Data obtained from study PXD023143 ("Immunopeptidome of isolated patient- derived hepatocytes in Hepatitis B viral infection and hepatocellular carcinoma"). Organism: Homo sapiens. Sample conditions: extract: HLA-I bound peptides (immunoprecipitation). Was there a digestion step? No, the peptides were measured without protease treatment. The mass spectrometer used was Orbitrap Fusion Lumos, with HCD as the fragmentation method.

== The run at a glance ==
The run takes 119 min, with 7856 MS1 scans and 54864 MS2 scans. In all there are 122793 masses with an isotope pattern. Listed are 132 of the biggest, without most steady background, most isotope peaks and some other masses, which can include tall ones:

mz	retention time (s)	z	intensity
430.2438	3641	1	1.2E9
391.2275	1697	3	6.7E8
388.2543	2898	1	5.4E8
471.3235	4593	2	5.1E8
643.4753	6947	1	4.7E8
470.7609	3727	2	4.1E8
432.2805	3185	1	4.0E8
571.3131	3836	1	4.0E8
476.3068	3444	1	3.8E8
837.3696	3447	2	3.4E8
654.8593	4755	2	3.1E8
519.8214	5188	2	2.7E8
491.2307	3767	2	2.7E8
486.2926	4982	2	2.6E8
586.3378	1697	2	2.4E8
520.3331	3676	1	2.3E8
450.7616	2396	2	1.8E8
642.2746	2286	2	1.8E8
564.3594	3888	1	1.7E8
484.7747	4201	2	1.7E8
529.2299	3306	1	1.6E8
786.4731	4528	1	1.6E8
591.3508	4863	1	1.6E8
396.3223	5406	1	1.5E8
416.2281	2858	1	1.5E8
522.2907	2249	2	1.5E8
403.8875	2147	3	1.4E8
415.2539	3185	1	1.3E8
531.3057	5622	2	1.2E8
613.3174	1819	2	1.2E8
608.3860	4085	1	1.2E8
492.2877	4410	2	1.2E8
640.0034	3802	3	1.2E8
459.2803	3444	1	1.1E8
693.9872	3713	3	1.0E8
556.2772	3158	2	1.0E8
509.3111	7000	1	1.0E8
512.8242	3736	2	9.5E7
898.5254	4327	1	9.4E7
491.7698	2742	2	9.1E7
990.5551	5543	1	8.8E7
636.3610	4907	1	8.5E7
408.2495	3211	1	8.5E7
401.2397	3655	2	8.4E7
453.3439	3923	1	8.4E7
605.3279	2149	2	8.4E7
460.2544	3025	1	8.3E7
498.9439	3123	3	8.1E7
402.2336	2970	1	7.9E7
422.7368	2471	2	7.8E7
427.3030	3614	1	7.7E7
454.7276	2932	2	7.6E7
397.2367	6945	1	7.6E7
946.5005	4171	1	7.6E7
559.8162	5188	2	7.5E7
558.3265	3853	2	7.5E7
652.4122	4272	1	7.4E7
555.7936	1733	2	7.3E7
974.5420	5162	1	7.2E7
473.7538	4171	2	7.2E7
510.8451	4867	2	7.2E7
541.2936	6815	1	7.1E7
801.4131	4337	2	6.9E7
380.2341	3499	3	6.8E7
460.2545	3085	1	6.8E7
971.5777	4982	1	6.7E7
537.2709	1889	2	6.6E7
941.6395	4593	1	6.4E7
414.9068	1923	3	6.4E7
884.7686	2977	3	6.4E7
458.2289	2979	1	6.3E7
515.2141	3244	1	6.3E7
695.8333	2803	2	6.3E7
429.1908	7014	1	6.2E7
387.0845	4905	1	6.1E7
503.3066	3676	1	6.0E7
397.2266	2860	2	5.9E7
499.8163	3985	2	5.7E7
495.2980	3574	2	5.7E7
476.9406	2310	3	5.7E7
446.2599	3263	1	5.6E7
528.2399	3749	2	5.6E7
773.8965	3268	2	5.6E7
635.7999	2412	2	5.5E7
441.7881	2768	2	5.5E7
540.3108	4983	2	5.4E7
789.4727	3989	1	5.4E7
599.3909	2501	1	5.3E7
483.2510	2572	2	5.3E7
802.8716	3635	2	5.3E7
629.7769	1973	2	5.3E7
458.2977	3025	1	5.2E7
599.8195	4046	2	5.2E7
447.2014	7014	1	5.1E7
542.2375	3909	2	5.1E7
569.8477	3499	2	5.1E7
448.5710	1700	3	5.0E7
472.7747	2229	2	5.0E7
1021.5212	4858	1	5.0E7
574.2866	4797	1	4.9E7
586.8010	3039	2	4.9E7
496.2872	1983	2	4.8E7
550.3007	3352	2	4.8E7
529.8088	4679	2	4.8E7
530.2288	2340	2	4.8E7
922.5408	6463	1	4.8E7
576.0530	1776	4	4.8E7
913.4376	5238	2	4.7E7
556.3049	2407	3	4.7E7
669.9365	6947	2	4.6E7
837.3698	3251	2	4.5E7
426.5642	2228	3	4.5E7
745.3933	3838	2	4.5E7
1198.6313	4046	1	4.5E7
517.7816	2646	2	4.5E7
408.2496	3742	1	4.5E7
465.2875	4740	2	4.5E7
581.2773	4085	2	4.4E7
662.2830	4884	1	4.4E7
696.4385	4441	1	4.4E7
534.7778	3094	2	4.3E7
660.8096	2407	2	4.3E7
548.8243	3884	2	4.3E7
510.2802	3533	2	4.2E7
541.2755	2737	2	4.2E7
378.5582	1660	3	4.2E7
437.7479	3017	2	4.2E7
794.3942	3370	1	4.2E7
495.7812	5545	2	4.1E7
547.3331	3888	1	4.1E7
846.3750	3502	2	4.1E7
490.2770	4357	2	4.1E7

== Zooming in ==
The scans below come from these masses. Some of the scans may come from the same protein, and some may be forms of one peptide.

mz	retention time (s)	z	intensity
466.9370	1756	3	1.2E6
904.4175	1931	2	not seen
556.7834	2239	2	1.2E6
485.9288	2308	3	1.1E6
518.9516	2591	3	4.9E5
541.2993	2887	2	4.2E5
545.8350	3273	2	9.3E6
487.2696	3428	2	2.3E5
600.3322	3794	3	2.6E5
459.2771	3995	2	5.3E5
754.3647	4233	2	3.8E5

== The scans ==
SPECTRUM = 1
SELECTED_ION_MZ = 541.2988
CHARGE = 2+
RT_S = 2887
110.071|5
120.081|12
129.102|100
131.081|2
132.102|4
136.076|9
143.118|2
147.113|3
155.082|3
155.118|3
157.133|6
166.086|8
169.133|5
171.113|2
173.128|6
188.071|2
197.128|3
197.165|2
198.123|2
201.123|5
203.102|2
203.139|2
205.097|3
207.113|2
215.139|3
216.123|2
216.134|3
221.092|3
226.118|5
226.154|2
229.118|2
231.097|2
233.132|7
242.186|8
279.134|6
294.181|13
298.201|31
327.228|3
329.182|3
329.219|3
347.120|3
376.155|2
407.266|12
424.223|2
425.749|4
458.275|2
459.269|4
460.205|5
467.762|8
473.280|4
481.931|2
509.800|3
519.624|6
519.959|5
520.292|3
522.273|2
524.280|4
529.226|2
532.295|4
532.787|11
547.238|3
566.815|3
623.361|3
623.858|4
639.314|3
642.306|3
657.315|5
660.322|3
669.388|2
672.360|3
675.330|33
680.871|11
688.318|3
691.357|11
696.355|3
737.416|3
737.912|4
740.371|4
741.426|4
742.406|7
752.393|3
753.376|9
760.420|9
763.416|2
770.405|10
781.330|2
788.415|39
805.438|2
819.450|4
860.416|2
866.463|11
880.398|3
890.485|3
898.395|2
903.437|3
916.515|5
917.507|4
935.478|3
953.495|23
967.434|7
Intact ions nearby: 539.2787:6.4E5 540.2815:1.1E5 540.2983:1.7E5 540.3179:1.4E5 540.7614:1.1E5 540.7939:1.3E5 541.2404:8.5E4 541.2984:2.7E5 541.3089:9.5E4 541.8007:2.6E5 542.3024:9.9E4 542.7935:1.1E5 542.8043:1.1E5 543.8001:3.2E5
Peptide: KSLGSSDLKF (confidence 0.99)
Matched peaks:
y1 166.086
y2 294.181
y3 407.266
y6 696.355
y7 753.376
y8 866.463
y9 953.495
b2 216.134
b3 329.219
b7 675.330
b8 788.415
b9 916.515
y9-18 935.478
b2-18 198.123
b7-18 657.315
b8-18 770.405
a8 760.420
parent-18^2 532.295
parent-17^2 532.787
int. GSSD 347.120
Imm-F 120.081

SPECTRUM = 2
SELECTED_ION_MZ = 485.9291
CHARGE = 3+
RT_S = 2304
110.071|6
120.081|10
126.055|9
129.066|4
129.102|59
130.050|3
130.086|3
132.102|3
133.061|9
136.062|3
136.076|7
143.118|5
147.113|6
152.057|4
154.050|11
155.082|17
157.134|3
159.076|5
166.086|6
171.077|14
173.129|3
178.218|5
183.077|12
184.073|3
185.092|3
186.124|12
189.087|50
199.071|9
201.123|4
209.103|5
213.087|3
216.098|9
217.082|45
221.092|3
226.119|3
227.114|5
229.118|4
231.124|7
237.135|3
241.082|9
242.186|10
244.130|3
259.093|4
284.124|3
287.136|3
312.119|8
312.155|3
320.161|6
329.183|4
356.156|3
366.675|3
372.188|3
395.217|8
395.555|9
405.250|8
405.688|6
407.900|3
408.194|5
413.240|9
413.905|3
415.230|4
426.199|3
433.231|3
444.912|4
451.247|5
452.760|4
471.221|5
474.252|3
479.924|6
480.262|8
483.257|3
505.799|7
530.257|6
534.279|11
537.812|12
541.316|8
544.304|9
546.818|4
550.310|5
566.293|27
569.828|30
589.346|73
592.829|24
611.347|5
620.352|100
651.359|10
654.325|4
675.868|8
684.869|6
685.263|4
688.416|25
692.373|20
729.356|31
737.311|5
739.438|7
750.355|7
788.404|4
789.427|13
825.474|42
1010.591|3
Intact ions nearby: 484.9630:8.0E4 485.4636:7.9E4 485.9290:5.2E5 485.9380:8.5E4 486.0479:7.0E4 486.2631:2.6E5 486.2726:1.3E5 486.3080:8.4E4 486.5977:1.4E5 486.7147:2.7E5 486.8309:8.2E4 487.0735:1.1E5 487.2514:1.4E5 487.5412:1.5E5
Peptide: SETGAGKHVPRAVF (confidence 0.99)
Matched peaks:
y1 166.086
y5 589.346
y6 688.416
y7 825.474
y7^2 413.240
y9 1010.591
y9^2 505.799
y10^2 541.316
y11^2 569.828
y12^2 620.352
y12^3 413.905
y13^2 684.869
b2 217.082
y12-18^2 611.347
y13-18^2 675.868
b2-18 199.071
b8-18 750.355
a2 189.087
parent-18^3 479.924
int. GA 129.066
int. TG 159.076
int. GK 186.124
int. HV 237.135
int. TGAG 287.136
Imm-H 110.071
Imm-F 120.081
parent-18^3+i 480.262

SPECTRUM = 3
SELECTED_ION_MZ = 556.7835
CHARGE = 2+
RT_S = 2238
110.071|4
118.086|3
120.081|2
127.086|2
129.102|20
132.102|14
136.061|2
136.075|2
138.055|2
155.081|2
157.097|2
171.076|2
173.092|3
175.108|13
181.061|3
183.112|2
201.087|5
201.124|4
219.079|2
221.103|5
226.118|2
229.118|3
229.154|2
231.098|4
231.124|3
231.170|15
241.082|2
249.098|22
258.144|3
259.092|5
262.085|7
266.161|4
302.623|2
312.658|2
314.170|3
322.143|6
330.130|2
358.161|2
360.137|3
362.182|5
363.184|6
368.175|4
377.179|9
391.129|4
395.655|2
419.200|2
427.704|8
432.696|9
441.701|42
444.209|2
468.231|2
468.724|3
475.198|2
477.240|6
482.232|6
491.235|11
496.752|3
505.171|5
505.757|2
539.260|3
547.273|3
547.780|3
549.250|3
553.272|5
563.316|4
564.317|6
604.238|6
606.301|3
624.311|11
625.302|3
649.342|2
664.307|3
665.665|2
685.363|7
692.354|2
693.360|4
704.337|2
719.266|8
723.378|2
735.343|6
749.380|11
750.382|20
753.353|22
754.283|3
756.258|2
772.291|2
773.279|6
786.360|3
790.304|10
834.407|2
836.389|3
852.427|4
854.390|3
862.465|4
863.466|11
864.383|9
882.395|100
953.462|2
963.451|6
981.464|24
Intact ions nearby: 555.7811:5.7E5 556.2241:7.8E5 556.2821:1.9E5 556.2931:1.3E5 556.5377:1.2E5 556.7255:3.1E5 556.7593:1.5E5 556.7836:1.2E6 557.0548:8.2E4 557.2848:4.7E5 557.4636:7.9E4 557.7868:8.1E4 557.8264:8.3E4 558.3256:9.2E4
Peptide: KHTDAAEEVL (confidence 0.99)
Matched peaks:
y1 132.102
y2 231.170
b2 266.161
b4 482.232
b5 553.272
b6 624.311
b6^2 312.658
b7 753.353
b7^2 377.179
b8 882.395
b8^2 441.701
b9 981.464
b9^2 491.235
b6-18 606.301
b7-18 735.343
b7-18^2 368.175
b8-18 864.383
b8-18^2 432.696
b9-18 963.451
a9 953.462
parent-18^2 547.780
int. AE-28 173.092
int. AE 201.087
int. EV-28 201.124
int. EV 229.118
int. EE-28 231.098
int. EE-18 241.082
int. EE 259.092
int. AEE 330.130
int. EEV 358.161
Imm-H 110.071

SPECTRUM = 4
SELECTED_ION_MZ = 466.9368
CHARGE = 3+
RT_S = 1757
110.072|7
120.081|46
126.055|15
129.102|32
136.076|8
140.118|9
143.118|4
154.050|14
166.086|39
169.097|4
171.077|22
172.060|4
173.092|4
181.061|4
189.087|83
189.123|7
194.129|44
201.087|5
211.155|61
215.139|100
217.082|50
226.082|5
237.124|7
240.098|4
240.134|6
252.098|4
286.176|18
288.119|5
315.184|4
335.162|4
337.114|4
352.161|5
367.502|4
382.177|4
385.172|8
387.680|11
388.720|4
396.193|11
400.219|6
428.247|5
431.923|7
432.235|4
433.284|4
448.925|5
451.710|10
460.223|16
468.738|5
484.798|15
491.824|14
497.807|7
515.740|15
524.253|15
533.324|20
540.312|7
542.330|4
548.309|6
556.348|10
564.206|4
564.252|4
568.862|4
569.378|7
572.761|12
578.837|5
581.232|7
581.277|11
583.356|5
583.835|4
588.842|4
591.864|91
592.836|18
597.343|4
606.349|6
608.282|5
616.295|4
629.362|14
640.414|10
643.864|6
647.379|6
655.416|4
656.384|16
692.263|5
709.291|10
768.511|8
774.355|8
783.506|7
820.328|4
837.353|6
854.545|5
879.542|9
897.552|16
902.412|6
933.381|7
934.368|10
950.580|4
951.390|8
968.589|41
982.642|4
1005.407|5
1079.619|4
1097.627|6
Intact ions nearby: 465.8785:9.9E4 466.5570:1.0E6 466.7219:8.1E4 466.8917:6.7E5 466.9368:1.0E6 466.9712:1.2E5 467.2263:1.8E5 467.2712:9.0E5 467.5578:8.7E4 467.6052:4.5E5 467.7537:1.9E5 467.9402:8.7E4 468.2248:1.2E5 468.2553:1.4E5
Peptide: SEAEKAKQKIAPV (confidence 0.99)
Matched peaks:
y2 215.139
y3 286.176
y6 655.416
y7 783.506
y8 854.545
y9 982.642
y9^2 491.824
y10^2 556.348
y11^2 591.864
y12^2 656.384
b2 217.082
b3 288.119
b6 616.295
b11^2 592.836
y11-17^2 583.356
y12-18^2 647.379
b10-18^2 548.309
b11-18^2 583.835
a2 189.087
int. AEKA 400.219

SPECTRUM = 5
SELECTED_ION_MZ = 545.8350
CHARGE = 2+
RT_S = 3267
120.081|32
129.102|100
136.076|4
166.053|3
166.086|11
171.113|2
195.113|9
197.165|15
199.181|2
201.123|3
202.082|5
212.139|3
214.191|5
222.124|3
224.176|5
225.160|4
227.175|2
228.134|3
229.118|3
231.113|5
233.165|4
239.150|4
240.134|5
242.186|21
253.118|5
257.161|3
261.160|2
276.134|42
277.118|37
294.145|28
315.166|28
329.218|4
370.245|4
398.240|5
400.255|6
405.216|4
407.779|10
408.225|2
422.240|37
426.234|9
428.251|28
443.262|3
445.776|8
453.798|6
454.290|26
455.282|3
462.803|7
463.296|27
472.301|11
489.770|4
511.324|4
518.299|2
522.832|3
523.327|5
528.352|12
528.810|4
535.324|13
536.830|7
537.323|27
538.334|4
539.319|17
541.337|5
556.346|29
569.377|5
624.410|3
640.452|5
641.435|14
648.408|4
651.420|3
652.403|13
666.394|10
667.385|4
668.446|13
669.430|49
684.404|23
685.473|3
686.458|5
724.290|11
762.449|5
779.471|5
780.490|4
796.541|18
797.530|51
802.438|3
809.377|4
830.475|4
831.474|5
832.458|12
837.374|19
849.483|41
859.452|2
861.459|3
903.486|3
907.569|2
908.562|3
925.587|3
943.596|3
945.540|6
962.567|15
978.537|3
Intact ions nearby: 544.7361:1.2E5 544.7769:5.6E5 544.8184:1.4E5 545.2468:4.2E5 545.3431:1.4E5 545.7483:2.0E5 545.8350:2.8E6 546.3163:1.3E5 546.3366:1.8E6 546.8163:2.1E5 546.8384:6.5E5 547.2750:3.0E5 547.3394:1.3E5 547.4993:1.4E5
Peptide: KISNIIKQF (confidence 0.99)
Matched peaks:
y1 166.086
y2 294.145
y3 422.240
y4 535.324
y5 648.408
y6 762.449
y7 849.483
y8 962.567
b2 242.186
b3 329.218
b4 443.262
b5 556.346
b6 669.430
b7 797.530
b8 925.587
b8^2 463.296
y2-18 276.134
y2-17 277.118
y3-17 405.216
y4-17 518.299
y7-18 831.474
y7-17 832.458
y8-17 945.540
b2-18 224.176
b2-17 225.160
b4-17 426.234
b5-18 538.334
b5-17 539.319
b6-18 651.420
b6-17 652.403
b8-18 907.569
b8-17 908.562
b8-18^2 454.290
a2 214.191
a5 528.352
a6 641.435
parent-18^2 536.830
parent-17^2 537.323
int. II-28 199.181
int. IS 201.123
int. SN 202.082
int. II 227.175
int. NI 228.134
int. KQ 257.161
int. ISN 315.166
int. IKQ 370.245
int. ISNI 428.251
Imm-F 120.081

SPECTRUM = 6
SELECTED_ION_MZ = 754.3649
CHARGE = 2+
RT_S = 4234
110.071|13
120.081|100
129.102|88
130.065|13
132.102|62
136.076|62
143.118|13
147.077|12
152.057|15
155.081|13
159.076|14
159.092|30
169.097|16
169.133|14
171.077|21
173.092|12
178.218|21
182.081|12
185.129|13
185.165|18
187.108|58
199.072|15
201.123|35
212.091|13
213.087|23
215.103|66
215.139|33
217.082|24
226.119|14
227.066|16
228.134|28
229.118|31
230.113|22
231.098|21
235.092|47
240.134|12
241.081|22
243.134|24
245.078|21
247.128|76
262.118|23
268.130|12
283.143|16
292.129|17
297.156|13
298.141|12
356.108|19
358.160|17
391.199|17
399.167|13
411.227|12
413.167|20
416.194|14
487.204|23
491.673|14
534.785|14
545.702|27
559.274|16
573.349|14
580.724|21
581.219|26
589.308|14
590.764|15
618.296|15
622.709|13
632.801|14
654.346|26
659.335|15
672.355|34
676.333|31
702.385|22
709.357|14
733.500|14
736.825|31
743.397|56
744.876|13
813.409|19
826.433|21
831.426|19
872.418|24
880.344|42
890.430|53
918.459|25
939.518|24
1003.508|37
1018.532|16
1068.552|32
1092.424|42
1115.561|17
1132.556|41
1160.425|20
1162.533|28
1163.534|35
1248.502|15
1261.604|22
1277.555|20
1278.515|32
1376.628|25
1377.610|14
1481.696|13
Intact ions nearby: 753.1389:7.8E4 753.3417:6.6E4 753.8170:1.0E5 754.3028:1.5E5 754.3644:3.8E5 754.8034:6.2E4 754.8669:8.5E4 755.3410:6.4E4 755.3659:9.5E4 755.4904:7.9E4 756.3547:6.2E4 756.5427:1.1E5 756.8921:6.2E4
Peptide: VDSEKLAM(+15.99)LEEDL (confidence 0.99)
Matched peaks:
y1 132.102
y2 247.128
y5 618.296
b2 215.103
b5 559.274
b6 672.355
b7 743.397
b8 890.430
b9 1003.508
b10 1132.556
b11 1261.604
b12 1376.628
y2-18 229.118
y3-18 358.160
y4-18 487.204
b4-18 413.167
b6-18 654.346
b8-64 826.433
b8-18 872.418
b9-64 939.518
b10-64 1068.552
a2 187.108

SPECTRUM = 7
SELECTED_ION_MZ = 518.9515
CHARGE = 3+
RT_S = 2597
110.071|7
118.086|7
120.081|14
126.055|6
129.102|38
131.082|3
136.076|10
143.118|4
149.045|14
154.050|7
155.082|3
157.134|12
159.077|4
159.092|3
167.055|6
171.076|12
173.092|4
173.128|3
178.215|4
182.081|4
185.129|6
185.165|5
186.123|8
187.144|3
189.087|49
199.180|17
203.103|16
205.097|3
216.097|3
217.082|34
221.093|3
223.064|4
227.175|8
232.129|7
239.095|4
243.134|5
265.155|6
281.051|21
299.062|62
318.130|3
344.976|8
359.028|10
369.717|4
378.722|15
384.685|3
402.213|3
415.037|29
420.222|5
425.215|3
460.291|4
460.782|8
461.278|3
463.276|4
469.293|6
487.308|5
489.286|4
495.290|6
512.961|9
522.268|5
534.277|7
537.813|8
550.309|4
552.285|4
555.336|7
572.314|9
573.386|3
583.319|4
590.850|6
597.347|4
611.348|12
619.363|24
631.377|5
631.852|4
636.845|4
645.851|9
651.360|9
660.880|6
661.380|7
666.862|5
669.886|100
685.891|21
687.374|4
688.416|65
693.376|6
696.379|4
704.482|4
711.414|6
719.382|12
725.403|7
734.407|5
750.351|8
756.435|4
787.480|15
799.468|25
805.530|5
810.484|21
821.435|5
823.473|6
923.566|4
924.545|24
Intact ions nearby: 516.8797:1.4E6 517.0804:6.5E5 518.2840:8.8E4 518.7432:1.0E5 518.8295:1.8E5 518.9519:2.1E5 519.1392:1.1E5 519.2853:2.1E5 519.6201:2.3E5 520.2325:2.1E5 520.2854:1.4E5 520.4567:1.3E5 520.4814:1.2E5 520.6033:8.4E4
Compared with scan 2, this peptide measures about 99.07 Da heavier. Shared peaks include scan 2's b2. Moved by the same mass, divided by the ion's charge: that scan's y1 to 265.155 (y2 here), y5 to 688.416 (y6 here), y6 to 787.480 (y7 here), y7 to 924.545 (y8 here), y9^2 to 555.336 (y10^2 here).
Peptide: SETGAGKHVPRAVFV (confidence 0.99)
Matched peaks:
y1 118.086
y2 265.155
y6 688.416
y7 787.480
y8 924.545
y10^2 555.336
y11^2 590.850
y12^2 619.363
y13^2 669.886
y14^2 734.407
b2 217.082
b3 318.130
b8^2 384.685
b13^2 645.851
b14^2 719.382
y13-18^2 660.880
y14-18^2 725.403
b8-18 750.351
b9-18^2 425.215
b11-17^2 552.285
b13-18^2 636.845
a2 189.087
int. TG-28 131.082
int. TG 159.077
int. GK 186.123
Imm-H 110.071
Imm-F 120.081
y13-18^2+i 661.380
Further peaks fit a co-eluting peptide: ILVKHLTNV (2+, m/z 518.83): b2 227.175, y2 232.129, y5 583.319, b6 704.482, y6 711.414, b7 805.530, y7 810.484, y8 923.566

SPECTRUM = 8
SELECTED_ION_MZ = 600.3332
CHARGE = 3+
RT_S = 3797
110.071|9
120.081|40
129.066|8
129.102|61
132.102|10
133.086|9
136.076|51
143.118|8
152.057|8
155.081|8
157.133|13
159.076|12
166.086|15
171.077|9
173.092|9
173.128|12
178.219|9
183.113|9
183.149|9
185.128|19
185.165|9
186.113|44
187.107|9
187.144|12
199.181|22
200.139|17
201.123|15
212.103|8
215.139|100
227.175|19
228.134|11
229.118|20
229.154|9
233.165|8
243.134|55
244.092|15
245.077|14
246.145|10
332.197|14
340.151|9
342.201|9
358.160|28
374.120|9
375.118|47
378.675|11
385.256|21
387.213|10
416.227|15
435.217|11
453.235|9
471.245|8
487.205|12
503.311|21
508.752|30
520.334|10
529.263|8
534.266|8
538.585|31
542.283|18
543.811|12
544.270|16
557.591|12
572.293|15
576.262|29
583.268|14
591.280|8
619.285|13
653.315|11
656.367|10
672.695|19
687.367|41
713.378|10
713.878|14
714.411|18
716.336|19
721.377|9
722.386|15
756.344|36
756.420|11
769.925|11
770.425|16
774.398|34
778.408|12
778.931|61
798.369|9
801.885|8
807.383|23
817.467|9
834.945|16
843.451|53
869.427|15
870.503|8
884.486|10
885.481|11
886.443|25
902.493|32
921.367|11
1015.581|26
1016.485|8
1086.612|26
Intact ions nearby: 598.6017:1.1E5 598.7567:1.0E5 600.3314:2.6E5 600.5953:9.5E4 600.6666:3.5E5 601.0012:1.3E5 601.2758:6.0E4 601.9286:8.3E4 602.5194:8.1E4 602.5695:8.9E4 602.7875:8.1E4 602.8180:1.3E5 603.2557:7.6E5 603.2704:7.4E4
Peptide: LEEDLLALKSPSKENI (confidence 0.99)
Matched peaks:
y1 132.102
y2 246.145
y6 687.367
y7 774.398
y8 902.493
y9 1015.581
y10 1086.612
y10^2 543.811
y13^2 714.411
y14^2 778.931
y15^2 843.451
b2 243.134
b4 487.205
b6 713.378
y2-18 228.134
y2-17 229.118
y3-17 358.160
y8-18 884.486
y14-18^2 769.925
y14-17^2 770.425
y15-17^2 834.945
a2 215.139
int. DLL 342.201
int. EED 374.120
int. EDLL 471.245

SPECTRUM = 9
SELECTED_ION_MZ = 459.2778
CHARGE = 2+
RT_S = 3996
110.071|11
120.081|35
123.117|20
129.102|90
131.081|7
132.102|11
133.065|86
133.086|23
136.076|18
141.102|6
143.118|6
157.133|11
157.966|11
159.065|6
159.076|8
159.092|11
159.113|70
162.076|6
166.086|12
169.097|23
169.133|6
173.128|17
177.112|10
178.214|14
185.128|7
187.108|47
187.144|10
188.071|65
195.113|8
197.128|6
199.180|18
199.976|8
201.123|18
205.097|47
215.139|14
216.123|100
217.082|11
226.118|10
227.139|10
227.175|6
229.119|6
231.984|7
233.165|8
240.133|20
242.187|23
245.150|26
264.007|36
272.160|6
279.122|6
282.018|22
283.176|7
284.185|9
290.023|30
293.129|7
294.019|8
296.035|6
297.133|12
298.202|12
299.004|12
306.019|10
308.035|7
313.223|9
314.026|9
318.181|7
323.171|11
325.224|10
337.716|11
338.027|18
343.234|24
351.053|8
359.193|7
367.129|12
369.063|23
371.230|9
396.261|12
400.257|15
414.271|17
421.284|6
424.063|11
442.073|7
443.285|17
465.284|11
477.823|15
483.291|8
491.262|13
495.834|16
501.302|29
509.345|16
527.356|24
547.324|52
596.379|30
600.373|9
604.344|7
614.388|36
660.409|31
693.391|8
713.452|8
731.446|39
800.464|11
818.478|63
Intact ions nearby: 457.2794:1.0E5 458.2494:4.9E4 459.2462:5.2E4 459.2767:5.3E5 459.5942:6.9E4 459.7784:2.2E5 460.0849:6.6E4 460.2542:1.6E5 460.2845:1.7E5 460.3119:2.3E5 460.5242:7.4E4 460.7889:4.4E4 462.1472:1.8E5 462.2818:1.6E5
Peptide: VSAIKTLW (confidence 0.99)
Matched peaks:
y1 205.097
y2 318.181
y4 547.324
y5 660.409
y6 731.446
y7 818.478
b2 187.108
b4 371.230
b6 600.373
b7 713.452
y7-18 800.464
b2-18 169.097
b3-18 240.133
a2 159.113
a4 343.234
int. SAI 272.160
int. AIK 313.223
int. SAIK 400.257
int. AIKT 414.271
Imm-W 159.092

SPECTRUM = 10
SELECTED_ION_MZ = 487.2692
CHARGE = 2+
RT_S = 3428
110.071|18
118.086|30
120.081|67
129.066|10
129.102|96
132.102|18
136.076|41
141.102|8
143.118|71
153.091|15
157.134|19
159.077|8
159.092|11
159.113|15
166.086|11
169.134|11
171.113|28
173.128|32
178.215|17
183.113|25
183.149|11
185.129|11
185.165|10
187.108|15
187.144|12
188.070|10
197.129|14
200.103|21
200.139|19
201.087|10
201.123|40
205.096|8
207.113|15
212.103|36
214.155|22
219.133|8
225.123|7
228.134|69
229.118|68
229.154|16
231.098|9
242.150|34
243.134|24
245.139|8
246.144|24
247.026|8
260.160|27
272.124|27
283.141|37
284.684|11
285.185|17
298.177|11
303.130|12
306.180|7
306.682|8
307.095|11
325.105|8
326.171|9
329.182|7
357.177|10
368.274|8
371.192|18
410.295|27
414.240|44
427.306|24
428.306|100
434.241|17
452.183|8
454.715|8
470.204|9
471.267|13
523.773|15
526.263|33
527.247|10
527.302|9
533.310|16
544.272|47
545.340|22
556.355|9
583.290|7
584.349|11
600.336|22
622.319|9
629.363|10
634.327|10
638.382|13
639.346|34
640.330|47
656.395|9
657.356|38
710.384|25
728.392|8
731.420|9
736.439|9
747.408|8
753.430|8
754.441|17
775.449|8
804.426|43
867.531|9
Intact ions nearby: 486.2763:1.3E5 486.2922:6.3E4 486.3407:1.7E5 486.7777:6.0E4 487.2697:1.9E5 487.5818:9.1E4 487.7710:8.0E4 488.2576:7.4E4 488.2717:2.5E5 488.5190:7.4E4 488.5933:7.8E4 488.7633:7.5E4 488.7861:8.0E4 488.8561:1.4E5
Peptide: QLTSNLAQV (confidence 0.99)
Matched peaks:
y1 118.086
y2 246.144
b2 242.150
b5 544.272
b6 657.356
b7 728.392
y2-18 228.134
y2-17 229.118
b2-17 225.123
b3-17 326.171
b5-18 526.263
b5-17 527.247
b6-18 639.346
b6-17 640.330
b7-18 710.384
a2 214.155
a6 629.363
int. TSN 303.130

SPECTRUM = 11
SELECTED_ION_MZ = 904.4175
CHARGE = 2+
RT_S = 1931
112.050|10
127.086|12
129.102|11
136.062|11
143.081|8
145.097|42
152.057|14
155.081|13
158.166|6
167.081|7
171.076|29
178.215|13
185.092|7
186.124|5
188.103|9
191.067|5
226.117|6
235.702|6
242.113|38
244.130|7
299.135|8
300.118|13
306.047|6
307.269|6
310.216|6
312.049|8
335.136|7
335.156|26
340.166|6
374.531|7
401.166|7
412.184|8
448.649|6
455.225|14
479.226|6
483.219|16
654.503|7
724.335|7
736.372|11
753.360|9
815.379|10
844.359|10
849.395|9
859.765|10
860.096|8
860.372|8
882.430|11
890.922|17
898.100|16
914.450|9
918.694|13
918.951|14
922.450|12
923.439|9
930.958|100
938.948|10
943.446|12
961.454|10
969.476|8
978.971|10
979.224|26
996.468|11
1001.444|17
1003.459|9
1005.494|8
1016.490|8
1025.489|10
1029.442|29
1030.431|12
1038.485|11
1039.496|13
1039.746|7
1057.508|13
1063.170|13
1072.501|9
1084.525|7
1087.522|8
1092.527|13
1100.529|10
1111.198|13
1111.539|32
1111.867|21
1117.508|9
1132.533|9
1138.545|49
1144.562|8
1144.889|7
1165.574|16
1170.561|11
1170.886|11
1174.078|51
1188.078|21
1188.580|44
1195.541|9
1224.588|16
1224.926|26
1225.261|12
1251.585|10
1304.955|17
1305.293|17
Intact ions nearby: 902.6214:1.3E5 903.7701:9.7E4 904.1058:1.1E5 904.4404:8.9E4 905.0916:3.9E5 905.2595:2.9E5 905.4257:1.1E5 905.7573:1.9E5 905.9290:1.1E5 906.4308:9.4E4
Peptide: not identified

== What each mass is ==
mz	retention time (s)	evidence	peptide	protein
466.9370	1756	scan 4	SEAEKAKQKIAPV	HIBCH
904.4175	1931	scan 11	no label	-
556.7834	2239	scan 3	KHTDAAEEVL	HIBCH
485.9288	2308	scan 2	SETGAGKHVPRAVF	TUBA1B (or a close relative)
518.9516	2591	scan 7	SETGAGKHVPRAVFV	TUBA1B (or a close relative)
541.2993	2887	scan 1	KSLGSSDLKF	HIBCH
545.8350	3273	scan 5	KISNIIKQF	RRAGA (or a close relative)
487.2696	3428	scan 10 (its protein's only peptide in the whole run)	QLTSNLAQV	ZBTB2 (rests on one peptide)
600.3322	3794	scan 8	LEEDLLALKSPSKENI	HIBCH
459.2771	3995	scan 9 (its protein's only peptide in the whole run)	VSAIKTLW	GNA11 (rests on one peptide)
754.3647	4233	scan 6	VDSEKLAM(+15.99)LEEDL	HIBCH

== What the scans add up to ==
- Scans 1, 3, 4, 6 and 8: 5 peptides of 3-hydroxyisobutyryl-CoA hydrolase, mitochondrial (HIBCH, Q6NVY1). These scans cover residues 30-39, 104-116, 217-240 and 377-386 of its 386 residues.
- Scans 2 and 7: 2 peptides of Tubulin alpha-1B chain (TUBA1B, P68363). These scans cover residues 54-68 of its 451 residues. Each could also come from a close relative.